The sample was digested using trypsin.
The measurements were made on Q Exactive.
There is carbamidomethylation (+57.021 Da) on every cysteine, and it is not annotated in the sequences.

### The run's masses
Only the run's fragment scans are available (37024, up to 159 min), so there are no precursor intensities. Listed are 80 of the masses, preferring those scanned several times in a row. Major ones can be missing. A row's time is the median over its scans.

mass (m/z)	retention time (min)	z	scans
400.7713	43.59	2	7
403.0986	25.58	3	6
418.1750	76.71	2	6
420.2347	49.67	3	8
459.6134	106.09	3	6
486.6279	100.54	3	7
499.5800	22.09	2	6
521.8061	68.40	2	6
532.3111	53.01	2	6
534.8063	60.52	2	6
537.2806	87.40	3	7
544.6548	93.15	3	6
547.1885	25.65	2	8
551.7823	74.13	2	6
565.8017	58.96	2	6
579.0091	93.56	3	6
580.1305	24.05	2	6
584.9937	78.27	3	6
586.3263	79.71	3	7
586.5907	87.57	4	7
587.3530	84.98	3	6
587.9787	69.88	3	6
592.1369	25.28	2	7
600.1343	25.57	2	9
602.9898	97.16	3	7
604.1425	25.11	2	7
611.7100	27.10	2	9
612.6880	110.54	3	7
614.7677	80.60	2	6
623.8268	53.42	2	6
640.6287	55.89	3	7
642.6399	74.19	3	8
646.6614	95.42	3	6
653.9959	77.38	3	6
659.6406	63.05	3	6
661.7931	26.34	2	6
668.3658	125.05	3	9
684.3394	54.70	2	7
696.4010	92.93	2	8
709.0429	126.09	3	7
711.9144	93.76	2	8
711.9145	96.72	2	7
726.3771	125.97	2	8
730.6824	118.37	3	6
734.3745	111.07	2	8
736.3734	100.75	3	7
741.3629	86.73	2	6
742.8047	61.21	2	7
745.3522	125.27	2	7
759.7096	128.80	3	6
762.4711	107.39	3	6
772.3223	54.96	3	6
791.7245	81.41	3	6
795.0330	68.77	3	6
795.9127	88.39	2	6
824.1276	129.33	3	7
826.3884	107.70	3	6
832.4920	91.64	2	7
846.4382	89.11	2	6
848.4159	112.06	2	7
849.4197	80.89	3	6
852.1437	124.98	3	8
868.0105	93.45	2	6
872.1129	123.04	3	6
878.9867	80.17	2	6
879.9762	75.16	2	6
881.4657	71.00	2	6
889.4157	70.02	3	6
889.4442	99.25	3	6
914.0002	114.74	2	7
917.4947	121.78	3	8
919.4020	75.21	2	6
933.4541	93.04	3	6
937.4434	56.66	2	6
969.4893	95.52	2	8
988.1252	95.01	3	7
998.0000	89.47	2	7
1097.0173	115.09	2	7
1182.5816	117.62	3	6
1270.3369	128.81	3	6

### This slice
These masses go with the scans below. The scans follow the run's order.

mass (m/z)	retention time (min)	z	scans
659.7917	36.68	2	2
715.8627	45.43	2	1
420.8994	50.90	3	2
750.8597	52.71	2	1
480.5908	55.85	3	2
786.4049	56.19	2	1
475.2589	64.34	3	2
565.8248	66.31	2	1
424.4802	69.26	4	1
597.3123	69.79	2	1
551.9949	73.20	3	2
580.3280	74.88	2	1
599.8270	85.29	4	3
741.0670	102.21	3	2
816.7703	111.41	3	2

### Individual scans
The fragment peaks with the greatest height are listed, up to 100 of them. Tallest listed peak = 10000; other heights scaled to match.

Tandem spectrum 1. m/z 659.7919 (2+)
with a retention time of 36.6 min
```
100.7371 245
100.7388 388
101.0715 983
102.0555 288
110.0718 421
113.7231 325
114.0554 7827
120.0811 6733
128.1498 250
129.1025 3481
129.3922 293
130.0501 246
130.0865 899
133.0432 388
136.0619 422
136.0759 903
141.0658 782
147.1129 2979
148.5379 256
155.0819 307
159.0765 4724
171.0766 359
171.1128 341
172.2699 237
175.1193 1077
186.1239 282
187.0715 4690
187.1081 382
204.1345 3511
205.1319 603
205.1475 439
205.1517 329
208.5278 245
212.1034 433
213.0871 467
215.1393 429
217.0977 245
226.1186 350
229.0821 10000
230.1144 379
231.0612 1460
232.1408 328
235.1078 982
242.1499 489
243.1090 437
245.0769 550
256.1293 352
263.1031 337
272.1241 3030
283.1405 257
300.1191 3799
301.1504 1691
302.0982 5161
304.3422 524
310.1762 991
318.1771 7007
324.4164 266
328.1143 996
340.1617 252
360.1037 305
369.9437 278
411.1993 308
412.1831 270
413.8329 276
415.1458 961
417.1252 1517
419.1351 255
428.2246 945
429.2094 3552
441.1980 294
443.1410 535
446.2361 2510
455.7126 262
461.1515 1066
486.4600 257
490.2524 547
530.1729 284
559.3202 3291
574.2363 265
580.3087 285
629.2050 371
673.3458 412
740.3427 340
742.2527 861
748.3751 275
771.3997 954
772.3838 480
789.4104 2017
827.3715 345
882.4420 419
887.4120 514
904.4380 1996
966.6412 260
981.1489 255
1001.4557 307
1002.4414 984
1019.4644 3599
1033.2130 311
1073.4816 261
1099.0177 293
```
Identified fragments: 101.0715: imm Q; 102.0555: imm E; 114.0554: b1+; 129.1025: y1-H2O+; 130.0865: y1-NH3+; 147.1129: y1+; 159.0765: DA-CO internal; 186.1239: y2-H2O+; 187.0715: DA internal; 187.1081: y2-NH3+; 204.1345: y2+; 215.1393: TL internal; 229.0821: b2+; 231.0612: DD internal; 242.1499: LQ internal; 243.1090: QN internal; 245.0769: DE internal; 272.1241: a3+; 300.1191: b3+; 301.1504: y3-NH3+; 302.0982: DAD internal; 318.1771: y3+; 360.1037: DDE internal; 415.1458: b4+; 417.1252: DADD internal; 428.2246: y4-H2O+; 429.2094: y4-NH3+; 446.2361: y4+; 461.1515: DDET internal; 530.1729: b5+; 559.3202: y5+; 742.2527: b7-H2O+; 771.3997: y7-H2O+; 772.3838: y7-NH3+; 789.4104: y7+; 887.4120: y8-NH3+; 904.4380: y8+; 1001.4557: y9-H2O+; 1002.4414: y9-NH3+; 1019.4644: y9+; 1073.4816: y10-NH3+
Peptide: (ac)-ADADDETLQNGK
Estimated confidence: 0.99

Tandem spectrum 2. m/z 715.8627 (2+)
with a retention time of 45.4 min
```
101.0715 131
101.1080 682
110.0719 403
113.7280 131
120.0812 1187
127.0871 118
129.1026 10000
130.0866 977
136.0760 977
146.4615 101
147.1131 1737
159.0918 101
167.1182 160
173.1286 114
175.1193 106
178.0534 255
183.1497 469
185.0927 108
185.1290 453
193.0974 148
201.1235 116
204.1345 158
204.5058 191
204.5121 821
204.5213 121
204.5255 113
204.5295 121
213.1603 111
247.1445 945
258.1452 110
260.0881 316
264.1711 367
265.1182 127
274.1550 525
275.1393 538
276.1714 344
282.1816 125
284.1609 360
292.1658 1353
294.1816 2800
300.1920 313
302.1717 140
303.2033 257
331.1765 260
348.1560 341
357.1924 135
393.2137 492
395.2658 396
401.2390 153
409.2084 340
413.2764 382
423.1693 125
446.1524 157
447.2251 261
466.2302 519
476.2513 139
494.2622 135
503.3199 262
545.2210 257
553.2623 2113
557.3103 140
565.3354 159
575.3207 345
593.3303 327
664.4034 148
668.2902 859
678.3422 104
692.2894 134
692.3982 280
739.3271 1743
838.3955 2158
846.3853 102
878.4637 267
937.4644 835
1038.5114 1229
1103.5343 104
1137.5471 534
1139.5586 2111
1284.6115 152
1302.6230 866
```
Identified fragments: 101.1080: a1+; 120.0812: imm F; 129.1026: y1-H2O+; 130.0866: y1-NH3+; 136.0760: imm Y; 147.1131: y1+; 173.1286: TV-CO internal; 201.1235: TV internal; 260.0881: DSG internal; 264.1711: a2+; 265.1182: YT internal; 274.1550: b2-H2O+; 275.1393: b2-NH3+; 276.1714: y2-H2O+; 282.1816: TVV-H2O internal; 284.1609: TTV-H2O internal; 292.1658: b2+; 294.1816: y2+; 300.1920: TVV internal; 302.1717: TTV internal; 393.2137: b3+; 401.2390: TTVV internal; 409.2084: y3+; 466.2302: y4+; 476.2513: b4-H2O+; 494.2622: b4+; 553.2623: y5+; 565.3354: a5+; 575.3207: b5-H2O+; 593.3303: b5+; 664.4034: a6+; 668.2902: y6+; 692.3982: b6+; 739.3271: y7+; 838.3955: y8+; 878.4637: b8+; 937.4644: y9+; 1038.5114: y10+; 1137.5471: b11+; 1139.5586: y11+; 1284.6115: b12+; 1302.6230: y12+
Peptide: KYTTVVADSGDFK
Estimated confidence: 0.99

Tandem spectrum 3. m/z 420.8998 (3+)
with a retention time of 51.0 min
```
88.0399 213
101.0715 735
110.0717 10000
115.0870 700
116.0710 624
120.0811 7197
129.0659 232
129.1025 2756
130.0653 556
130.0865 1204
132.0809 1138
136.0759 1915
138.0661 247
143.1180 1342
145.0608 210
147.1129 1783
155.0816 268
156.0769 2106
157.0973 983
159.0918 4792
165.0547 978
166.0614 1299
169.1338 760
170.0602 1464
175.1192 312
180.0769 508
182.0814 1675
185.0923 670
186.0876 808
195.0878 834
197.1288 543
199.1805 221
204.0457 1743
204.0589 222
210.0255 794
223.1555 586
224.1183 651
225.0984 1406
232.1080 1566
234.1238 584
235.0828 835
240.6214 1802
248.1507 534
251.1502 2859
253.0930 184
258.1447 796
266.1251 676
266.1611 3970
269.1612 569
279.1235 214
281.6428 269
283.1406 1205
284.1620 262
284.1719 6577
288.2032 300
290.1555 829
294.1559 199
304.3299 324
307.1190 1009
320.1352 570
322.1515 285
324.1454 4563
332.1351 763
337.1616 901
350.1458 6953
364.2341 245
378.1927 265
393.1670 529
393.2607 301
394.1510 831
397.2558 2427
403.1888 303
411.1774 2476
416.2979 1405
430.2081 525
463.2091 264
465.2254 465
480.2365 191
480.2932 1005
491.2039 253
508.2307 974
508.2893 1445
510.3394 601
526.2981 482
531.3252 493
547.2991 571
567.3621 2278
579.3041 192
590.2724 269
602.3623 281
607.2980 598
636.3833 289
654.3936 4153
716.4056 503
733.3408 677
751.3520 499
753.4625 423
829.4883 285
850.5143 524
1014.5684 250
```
Identified fragments: 110.0717: imm H; 129.1025: y1-H2O+; 130.0865: y1-NH3+; 147.1129: y1+; 159.0918: imm W; 258.1447: SGI internal; 266.1611: y2-H2O+; 284.1620: SPV internal; 284.1719: y2+; 322.1515: HSP internal; 324.1454: b2+; 364.2341: IIH internal; 393.1670: b3-H2O+; 397.2558: y3+; 411.1774: b3+; 480.2365: a4+; 508.2307: b4+; 510.3394: y4+; 567.3621: y5+; 579.3041: a5+; 607.2980: b5+; 636.3833: y6-H2O+; 654.3936: y6+; 733.3408: b7-H2O+; 751.3520: b7+; 753.4625: y7+; 850.5143: y8+
Peptide: WHSPVSGIIHK
Estimated confidence: 0.99
Another precursor seems to contribute: FPGQLNADLRK (3+), giving 416.2979: y3+; 430.2081: b4+; 531.3252: y4+; 602.3623: y5+; 716.4056: y6+; 829.4883: y7+; 1014.5684: y9+

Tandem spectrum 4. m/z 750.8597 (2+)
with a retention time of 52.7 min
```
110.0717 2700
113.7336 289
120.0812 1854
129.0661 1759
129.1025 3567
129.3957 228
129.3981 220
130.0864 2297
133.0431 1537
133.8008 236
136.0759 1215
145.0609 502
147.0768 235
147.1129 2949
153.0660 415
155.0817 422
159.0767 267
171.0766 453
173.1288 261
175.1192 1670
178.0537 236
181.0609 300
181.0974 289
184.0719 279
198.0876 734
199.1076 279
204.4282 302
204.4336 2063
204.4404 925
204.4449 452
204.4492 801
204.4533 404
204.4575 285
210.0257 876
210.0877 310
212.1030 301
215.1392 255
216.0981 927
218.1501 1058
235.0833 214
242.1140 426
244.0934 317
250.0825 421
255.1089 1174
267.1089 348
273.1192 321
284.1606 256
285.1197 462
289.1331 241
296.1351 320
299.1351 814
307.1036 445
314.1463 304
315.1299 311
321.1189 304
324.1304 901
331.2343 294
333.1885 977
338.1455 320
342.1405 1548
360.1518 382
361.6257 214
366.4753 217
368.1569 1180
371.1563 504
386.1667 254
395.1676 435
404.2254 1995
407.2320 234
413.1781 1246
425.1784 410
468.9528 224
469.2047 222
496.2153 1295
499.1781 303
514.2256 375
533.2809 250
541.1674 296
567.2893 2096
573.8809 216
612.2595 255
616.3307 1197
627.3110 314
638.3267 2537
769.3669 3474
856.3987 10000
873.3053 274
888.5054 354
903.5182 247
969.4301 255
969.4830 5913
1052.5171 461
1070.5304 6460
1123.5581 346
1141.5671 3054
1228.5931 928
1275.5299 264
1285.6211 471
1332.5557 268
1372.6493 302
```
Identified fragments: 129.0661: b2+; 136.0759: imm Y; 145.0609: GS internal; 159.0767: SA internal; 175.1192: y1+; 198.0876: b3-H2O+; 215.1392: TL internal; 216.0981: b3+; 255.1089: b4-H2O+; 273.1192: b4+; 333.1885: y3+; 342.1405: b5-H2O+; 360.1518: b5+; 404.2254: y4+; 413.1781: b6-H2O+; 514.2256: b7-H2O+; 567.2893: y5+; 627.3110: b8-H2O+; 638.3267: y6+; 769.3669: y7+; 856.3987: y8+; 969.4830: y9+; 1052.5171: y10-H2O+; 1070.5304: y10+; 1123.5581: y11-H2O+; 1141.5671: y11+; 1228.5931: y12+; 1285.6211: y13+; 1372.6493: y14+
Peptide: AGSGSATLSMAYAGTR
Estimated confidence: 0.99

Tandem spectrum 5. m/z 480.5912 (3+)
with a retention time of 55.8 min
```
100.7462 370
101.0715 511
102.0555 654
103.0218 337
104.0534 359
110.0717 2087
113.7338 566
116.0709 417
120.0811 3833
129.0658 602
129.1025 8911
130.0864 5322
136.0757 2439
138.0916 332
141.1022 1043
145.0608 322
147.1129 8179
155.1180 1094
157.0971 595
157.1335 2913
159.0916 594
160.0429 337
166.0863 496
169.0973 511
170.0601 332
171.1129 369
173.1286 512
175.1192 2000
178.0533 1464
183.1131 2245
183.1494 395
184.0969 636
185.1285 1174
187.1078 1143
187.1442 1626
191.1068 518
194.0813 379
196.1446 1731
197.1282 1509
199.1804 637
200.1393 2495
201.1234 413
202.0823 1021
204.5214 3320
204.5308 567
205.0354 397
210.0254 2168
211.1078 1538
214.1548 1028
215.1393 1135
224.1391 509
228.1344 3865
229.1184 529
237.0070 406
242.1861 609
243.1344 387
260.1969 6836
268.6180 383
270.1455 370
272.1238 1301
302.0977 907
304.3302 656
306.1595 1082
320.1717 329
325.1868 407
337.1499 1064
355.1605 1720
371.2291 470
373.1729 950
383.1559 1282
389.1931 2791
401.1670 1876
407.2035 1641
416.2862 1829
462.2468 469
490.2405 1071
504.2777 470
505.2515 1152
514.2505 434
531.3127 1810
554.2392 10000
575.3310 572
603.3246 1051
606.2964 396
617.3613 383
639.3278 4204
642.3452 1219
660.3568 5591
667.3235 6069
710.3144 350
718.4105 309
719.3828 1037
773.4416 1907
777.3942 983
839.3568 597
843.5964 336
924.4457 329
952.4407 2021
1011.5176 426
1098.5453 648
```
Identified fragments: -
Peptide: unknown

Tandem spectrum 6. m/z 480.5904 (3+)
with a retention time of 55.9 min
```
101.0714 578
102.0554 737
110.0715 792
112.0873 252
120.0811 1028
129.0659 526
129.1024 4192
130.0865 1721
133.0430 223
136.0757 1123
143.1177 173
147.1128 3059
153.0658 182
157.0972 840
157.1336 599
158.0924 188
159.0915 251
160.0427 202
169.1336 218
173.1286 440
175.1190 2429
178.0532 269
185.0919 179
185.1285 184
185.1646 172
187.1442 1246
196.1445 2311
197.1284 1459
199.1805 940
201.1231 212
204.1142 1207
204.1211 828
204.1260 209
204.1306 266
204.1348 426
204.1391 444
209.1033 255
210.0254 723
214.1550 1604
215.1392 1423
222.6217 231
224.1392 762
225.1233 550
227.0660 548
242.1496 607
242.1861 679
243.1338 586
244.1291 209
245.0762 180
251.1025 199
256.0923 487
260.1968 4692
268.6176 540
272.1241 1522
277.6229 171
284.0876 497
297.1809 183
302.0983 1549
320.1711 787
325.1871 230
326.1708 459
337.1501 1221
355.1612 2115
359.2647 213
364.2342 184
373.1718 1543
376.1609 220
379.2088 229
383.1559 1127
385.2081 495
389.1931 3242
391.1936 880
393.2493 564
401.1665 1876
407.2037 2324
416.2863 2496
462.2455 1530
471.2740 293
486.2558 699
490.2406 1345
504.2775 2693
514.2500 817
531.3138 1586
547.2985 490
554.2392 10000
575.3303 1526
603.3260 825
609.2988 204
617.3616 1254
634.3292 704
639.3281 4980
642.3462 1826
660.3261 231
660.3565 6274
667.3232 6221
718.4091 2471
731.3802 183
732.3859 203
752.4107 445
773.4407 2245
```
Identified fragments: -
Peptide: no peptide assigned

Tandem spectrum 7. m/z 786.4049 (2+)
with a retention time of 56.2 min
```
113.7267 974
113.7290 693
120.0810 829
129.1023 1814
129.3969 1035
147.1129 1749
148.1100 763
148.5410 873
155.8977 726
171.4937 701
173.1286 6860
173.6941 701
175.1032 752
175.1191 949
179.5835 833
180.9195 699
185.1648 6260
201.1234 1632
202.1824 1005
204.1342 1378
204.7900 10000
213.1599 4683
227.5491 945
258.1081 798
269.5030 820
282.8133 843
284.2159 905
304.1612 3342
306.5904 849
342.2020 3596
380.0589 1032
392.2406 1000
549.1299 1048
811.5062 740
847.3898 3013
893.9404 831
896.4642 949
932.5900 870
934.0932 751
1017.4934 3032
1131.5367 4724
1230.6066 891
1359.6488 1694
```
Identified fragments: 175.1191: y1+; 185.1648: a2+; 213.1599: b2+; 342.2020: b3+; 847.3898: y7+; 1017.4934: y9+; 1131.5367: y10+; 1230.6066: y11+; 1359.6488: y12+
Peptide: LVEVNGINVENESR
Estimated confidence: 0.90

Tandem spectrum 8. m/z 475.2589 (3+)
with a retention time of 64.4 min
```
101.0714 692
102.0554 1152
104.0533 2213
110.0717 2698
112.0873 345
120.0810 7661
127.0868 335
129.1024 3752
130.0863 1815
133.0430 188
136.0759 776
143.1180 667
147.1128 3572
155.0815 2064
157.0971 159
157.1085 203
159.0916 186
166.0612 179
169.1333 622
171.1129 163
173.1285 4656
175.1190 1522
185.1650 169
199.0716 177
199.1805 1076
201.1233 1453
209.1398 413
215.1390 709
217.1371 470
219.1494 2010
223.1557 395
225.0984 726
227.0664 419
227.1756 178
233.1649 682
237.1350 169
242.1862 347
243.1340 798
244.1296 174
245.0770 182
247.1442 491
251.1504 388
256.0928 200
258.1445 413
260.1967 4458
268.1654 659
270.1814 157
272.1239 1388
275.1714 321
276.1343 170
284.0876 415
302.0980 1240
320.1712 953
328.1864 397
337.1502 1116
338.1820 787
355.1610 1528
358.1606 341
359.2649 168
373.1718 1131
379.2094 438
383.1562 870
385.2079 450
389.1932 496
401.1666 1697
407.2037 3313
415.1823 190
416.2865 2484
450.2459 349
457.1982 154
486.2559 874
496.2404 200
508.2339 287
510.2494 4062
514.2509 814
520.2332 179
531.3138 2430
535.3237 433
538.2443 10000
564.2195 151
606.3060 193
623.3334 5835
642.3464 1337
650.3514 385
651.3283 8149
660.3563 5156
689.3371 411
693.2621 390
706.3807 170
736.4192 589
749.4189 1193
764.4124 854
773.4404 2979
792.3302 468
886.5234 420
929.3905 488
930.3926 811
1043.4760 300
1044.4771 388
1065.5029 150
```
Identified fragments: -
Peptide: no confident match

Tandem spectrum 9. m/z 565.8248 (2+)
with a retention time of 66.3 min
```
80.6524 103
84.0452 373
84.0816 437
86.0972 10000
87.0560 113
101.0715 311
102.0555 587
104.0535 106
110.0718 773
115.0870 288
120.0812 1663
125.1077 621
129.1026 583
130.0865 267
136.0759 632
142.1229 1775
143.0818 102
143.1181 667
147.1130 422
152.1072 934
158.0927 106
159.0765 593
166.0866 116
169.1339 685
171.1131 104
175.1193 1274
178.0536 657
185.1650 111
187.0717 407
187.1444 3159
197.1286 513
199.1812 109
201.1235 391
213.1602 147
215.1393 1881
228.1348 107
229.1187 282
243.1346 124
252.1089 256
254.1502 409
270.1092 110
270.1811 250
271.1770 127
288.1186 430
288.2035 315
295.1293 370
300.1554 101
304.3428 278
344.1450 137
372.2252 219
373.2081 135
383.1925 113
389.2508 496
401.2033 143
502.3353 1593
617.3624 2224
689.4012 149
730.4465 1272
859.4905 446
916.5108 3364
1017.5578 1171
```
Identified fragments: 84.0452: imm E-H2O; 86.0972: imm L/I; 102.0555: imm E; 158.0927: y1-NH3+; 159.0765: TG internal; 175.1193: y1+; 187.0717: GE internal; 187.1444: a2+; 197.1286: b2-H2O+; 201.1235: ID-CO internal; 215.1393: b2+; 229.1187: ID internal; 243.1346: EI internal; 254.1502: b3-H2O+; 270.1092: TGE-H2O internal; 271.1770: y2-NH3+; 288.1186: TGE internal; 288.2035: y2+; 300.1554: GEI internal; 372.2252: y3-NH3+; 373.2081: a4+; 383.1925: b4-H2O+; 389.2508: y3+; 401.2033: b4+; 502.3353: y4+; 617.3624: y5+; 730.4465: y6+; 859.4905: y7+; 916.5108: y8+; 1017.5578: y9+
Peptide: LTGEIDITIR
Estimated confidence: 0.99

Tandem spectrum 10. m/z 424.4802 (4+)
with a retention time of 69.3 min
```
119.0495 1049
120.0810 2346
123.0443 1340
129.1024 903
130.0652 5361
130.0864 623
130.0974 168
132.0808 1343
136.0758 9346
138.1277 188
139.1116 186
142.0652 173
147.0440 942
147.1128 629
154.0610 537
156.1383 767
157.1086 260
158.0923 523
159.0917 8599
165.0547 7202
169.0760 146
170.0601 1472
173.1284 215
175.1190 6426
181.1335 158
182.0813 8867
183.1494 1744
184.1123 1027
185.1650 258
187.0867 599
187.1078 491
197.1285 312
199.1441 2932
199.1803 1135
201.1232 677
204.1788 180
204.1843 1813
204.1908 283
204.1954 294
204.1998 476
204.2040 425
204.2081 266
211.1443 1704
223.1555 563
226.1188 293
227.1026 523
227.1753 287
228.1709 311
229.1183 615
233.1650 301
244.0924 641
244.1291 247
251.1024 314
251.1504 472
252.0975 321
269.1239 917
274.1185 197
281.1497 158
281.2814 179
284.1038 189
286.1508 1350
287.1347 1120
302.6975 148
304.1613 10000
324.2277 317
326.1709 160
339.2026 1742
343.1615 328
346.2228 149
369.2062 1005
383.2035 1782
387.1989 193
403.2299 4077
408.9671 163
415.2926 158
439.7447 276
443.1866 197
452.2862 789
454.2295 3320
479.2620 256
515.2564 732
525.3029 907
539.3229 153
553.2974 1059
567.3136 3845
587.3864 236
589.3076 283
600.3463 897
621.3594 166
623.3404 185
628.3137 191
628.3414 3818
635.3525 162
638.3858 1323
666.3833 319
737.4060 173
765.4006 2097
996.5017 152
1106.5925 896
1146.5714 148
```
Identified fragments: 157.1086: y1-H2O+; 158.0923: y1-NH3+; 159.0917: imm W; 175.1190: y1+; 286.1508: y2-H2O+; 287.1347: y2-NH3+; 304.1613: y2+; 383.2035: b6++; 387.1989: b3+; 403.2299: y3+; 439.7447: b7++; 479.2620: HIID internal; 515.2564: b4+; 589.3076: y4+; 600.3463: a5+; 628.3414: b5+; 737.4060: a6+; 765.4006: b6+; 1106.5925: b9+
Peptide: RTEQLHIIDWVER
Estimated confidence: 0.98

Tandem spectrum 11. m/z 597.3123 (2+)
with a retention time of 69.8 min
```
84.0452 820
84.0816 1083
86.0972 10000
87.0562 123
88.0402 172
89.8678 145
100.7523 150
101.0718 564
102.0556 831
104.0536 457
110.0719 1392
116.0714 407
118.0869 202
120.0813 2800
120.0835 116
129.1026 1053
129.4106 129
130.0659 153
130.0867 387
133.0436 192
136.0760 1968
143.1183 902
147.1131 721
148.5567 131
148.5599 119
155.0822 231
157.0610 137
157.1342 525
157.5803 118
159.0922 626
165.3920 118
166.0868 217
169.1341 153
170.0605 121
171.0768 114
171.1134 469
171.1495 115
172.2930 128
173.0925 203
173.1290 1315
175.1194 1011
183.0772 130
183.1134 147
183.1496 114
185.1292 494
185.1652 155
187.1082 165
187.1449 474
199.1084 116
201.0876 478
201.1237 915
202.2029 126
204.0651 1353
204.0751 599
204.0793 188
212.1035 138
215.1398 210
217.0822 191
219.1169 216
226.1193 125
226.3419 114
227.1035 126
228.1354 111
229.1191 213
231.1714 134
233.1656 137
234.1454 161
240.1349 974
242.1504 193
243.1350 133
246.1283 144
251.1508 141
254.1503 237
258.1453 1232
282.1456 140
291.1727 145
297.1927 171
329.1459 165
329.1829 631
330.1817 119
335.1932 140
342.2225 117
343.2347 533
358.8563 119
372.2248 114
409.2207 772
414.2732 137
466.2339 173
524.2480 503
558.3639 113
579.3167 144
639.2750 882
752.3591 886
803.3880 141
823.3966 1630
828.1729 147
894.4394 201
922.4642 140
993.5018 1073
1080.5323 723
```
Identified fragments: 86.0972: imm L/I; 88.0402: imm D; 120.0813: imm F; 143.1183: GL-CO internal; 157.1342: LA-CO internal; 171.1134: GL internal; 173.1290: a2+; 175.1194: y1+; 183.1134: b2-H2O+; 185.1292: LA internal; 201.1237: b2+; 229.1191: ID internal; 240.1349: b3-H2O+; 242.1504: GLA internal; 258.1453: b3+; 329.1829: SGLA internal; 409.2207: y3+; 524.2480: y4+; 639.2750: y5+; 752.3591: y6+; 823.3966: y7+; 993.5018: y9+; 1080.5323: y10+
Peptide: ISGLAIDDFSR
Estimated confidence: 0.99

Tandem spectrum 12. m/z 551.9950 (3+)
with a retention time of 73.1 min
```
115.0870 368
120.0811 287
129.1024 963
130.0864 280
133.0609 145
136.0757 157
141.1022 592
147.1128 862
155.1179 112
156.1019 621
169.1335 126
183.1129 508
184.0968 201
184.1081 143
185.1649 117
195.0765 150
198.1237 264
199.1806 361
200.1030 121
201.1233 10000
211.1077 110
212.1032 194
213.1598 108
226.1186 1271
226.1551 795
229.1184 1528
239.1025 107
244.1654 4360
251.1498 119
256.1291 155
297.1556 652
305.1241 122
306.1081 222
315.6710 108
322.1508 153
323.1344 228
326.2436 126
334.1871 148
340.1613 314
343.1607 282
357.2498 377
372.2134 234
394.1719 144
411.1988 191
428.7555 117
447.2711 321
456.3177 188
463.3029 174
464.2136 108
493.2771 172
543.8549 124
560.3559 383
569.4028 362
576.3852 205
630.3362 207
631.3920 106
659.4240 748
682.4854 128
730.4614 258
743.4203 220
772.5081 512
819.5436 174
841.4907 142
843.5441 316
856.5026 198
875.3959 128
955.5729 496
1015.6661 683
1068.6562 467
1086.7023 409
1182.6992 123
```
Identified fragments: 129.1024: y1-H2O+; 130.0864: y1-NH3+; 147.1128: y1+; 184.1081: NP-CO internal; 185.1649: LV-CO internal; 198.1237: PQ-CO internal; 200.1030: QA internal; 201.1233: a2+; 211.1077: b2-H2O+; 212.1032: NP internal; 213.1598: LV internal; 226.1186: PQ internal; 226.1551: y2-H2O+; 229.1184: b2+; 244.1654: y2+; 251.1498: HI internal; 297.1556: PQA internal; 326.2436: ILV internal; 334.1871: PVH internal; 340.1613: NPQ internal; 343.1607: b3+; 357.2498: y3+; 411.1988: NPQA internal; 447.2711: PVHI internal; 456.3177: y4+; 463.3029: VHIL internal; 493.2771: PQAPV internal; 543.8549: y10++; 560.3559: PVHIL internal; 569.4028: y5+; 630.3362: PQAPVH internal; 659.4240: PVHILV internal; 682.4854: y6+; 819.5436: y7+; 1015.6661: y9+; 1086.7023: y10+
Peptide: DINPQAPVHILVIPK
Estimated confidence: 0.99

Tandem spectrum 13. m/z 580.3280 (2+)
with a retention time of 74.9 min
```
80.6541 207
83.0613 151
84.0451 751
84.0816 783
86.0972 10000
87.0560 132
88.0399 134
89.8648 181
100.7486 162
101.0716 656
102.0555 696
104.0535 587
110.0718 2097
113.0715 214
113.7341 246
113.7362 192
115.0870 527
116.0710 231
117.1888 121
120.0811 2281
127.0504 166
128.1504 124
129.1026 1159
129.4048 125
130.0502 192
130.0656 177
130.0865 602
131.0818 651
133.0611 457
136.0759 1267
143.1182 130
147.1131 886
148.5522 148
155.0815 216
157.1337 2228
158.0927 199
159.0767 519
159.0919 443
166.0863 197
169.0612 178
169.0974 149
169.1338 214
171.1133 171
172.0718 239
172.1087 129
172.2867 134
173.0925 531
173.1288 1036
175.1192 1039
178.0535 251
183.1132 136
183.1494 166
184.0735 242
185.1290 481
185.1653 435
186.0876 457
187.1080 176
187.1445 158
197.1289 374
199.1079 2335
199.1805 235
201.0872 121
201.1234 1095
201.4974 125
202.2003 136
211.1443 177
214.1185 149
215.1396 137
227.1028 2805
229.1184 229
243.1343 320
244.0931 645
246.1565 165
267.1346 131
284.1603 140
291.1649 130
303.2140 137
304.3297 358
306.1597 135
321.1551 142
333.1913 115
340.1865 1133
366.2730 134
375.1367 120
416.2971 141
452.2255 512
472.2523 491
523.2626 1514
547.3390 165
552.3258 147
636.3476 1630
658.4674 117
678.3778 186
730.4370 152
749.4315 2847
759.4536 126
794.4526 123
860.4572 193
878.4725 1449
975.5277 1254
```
Identified fragments: 84.0451: imm E-H2O; 86.0972: imm L/I; 87.0560: imm N; 102.0555: imm E; 136.0759: imm Y; 157.1337: a2+; 158.0927: y1-NH3+; 175.1192: y1+; 183.1494: LP-CO internal; 185.1290: b2+; 186.0876: AN internal; 199.1079: PE-CO internal; 211.1443: LP internal; 215.1396: EL-CO internal; 227.1028: PE internal; 243.1343: EL internal; 321.1551: y2-NH3+; 340.1865: LPE internal; 452.2255: y3+; 523.2626: y4+; 636.3476: y5+; 749.4315: y6+; 860.4572: y7-H2O+; 878.4725: y7+; 975.5277: y8+
Peptide: ALPELLANYR
Estimated confidence: 0.98

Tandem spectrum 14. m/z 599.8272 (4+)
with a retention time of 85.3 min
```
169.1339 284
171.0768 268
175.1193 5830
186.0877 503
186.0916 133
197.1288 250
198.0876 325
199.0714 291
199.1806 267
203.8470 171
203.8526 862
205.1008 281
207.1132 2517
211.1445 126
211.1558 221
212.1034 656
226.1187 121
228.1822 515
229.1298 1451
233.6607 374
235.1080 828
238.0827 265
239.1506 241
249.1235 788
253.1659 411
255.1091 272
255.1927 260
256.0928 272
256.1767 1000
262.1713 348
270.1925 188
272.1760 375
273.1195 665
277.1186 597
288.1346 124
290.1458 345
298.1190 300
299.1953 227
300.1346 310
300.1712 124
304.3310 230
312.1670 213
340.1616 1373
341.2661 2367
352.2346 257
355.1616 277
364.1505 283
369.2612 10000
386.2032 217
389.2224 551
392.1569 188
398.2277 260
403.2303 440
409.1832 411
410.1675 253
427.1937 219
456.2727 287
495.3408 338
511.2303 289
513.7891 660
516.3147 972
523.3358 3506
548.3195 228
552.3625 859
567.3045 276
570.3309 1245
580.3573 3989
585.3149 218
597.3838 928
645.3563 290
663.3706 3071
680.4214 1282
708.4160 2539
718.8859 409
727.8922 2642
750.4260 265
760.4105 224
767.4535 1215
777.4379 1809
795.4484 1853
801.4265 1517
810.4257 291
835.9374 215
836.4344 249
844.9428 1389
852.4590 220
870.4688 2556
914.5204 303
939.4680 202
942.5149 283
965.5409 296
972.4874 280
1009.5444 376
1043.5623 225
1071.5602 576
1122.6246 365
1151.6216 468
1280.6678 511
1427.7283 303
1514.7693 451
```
Identified fragments: 175.1193: y1+; 186.0877: GQ internal; 207.1132: SF-CO internal; 211.1445: LP internal; 212.1034: PGG internal; 226.1187: PQ internal; 228.1822: a2+; 233.6607: b4++; 235.1080: SF internal; 239.1506: b2-NH3+; 249.1235: FE-CO internal; 253.1659: b5-H2O++; 256.1767: b2+; 262.1713: b5++; 270.1925: LR internal; 272.1760: WL-CO internal; 273.1195: y2-NH3+; 277.1186: FE internal; 290.1458: y2+; 300.1712: WL internal; 340.1616: PGGQ internal; 341.2661: a3+; 352.2346: b3-NH3+; 355.1616: PQE internal; 364.1505: SFE internal; 369.2612: b3+; 386.2032: y3-NH3+; 389.2224: b8-H2O++; 398.2277: b8++; 403.2303: y3+; 427.1937: PGGQS internal; 456.2727: WLR internal; 495.3408: a5+; 513.7891: y8++; 516.3147: y4+; 523.3358: b5+; 552.3625: a6+; 570.3309: y9++; 580.3573: b6+; 585.3149: EWLR internal; 645.3563: y5+; 663.3706: y10++; 680.4214: a7+; 708.4160: b7+; 718.8859: y11-H2O++; 727.8922: y11++; 767.4535: a8+; 777.4379: b8-H2O+; 795.4484: b8+; 801.4265: y12++; 835.9374: y13-H2O++; 836.4344: y13-NH3++; 844.9428: y13++; 852.4590: y7-H2O+; 870.4688: y7+; 914.5204: a9+; 942.5149: b9+; 1009.5444: y8-NH3+; 1043.5623: a10+; 1071.5602: b10+; 1122.6246: y9-NH3+
Peptide: RVLPGGQSFEWLRPQELLDR
Estimated confidence: 0.99

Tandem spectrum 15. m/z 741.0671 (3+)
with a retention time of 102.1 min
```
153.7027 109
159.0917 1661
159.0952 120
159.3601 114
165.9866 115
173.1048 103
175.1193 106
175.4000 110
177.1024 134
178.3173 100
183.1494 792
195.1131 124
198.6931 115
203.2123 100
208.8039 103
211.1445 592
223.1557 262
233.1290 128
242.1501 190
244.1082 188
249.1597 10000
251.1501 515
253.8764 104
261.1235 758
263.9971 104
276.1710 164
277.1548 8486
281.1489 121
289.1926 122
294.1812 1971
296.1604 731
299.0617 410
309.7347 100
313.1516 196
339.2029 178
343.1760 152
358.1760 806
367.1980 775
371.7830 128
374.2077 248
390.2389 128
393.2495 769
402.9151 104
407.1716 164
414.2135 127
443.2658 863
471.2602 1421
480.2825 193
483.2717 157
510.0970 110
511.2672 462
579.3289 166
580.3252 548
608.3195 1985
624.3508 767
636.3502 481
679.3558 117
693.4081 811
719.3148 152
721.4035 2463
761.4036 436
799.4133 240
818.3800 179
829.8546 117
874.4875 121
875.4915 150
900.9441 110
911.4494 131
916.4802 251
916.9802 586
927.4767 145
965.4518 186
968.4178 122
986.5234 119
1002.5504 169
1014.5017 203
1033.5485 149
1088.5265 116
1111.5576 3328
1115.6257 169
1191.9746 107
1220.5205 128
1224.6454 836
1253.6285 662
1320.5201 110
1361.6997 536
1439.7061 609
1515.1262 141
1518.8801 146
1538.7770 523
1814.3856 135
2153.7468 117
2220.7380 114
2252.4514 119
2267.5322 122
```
Identified fragments: 159.0917: imm W; 183.1494: IP-CO internal; 195.1131: PP internal; 211.1445: IP internal; 223.1557: LH-CO internal; 233.1290: PY-CO internal; 244.1082: GW internal; 249.1597: a2+; 251.1501: LH internal; 261.1235: PY internal; 276.1710: y2-H2O+; 277.1548: b2+; 294.1812: y2+; 313.1516: PSQ internal; 343.1760: GWV internal; 358.1760: PPY internal; 374.2077: YIP internal; 390.2389: b3+; 393.2495: y3+; 407.1716: YGW internal; 414.2135: YLH internal; 471.2602: YIPP internal; 511.2672: PYLH internal; 579.3289: y4+; 608.3195: PPYLH internal; 624.3508: PYLHL internal; 636.3502: y5+; 719.3148: PSQYGW internal; 721.4035: PPYLHL internal; 799.4133: y6+; 916.4802: y15++; 927.4767: y7+; 1014.5017: y8+; 1111.5576: y9+; 1224.6454: y10+; 1361.6997: y11+
Peptide: IYIPPYLHLPSQYGWVFK
Estimated confidence: 0.99

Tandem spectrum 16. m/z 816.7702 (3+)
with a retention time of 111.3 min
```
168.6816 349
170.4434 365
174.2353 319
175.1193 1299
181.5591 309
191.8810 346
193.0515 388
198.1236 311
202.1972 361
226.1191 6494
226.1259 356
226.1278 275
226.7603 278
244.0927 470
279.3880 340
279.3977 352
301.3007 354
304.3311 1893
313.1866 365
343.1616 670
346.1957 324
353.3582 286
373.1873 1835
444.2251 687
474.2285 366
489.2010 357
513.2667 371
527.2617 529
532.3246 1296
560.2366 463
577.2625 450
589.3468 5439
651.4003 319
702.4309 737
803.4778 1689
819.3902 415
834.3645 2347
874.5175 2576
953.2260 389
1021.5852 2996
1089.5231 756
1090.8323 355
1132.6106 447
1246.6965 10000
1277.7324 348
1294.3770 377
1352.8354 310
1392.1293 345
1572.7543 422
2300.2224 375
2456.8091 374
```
Identified fragments: 175.1193: y1+; 198.1236: PQ-CO internal; 226.1191: PQ internal; 244.0927: b2+; 313.1866: QLA internal; 343.1616: b3+; 373.1873: PQF internal; 444.2251: PQFA internal; 489.2010: b4-NH3+; 532.3246: y4+; 560.2366: b5-NH3+; 577.2625: b5+; 589.3468: y5+; 702.4309: y6+; 803.4778: y7+; 834.3645: b7+; 874.5175: y8+; 1021.5852: y9+; 1089.5231: b10+; 1132.6106: y10-NH3+; 1246.6965: y11+
Peptide: QDVYAEQLAAIPQFATLGPLFR
Estimated confidence: 0.99

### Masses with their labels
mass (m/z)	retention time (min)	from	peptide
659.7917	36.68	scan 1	(ac)-ADADDETLQNGK
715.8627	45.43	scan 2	KYTTVVADSGDFK
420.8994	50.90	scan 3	WHSPVSGIIHK
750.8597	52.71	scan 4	AGSGSATLSMAYAGTR
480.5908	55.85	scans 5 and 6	unlabelled
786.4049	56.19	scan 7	LVEVNGINVENESR
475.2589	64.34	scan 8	unlabelled
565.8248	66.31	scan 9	LTGEIDITIR
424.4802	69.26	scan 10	RTEQLHIIDWVER
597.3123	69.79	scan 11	ISGLAIDDFSR
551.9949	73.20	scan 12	DINPQAPVHILVIPK
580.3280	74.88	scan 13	ALPELLANYR
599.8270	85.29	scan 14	RVLPGGQSFEWLRPQELLDR
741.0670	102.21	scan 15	IYIPPYLHLPSQYGWVFK
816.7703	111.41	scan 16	QDVYAEQLAAIPQFATLGPLFR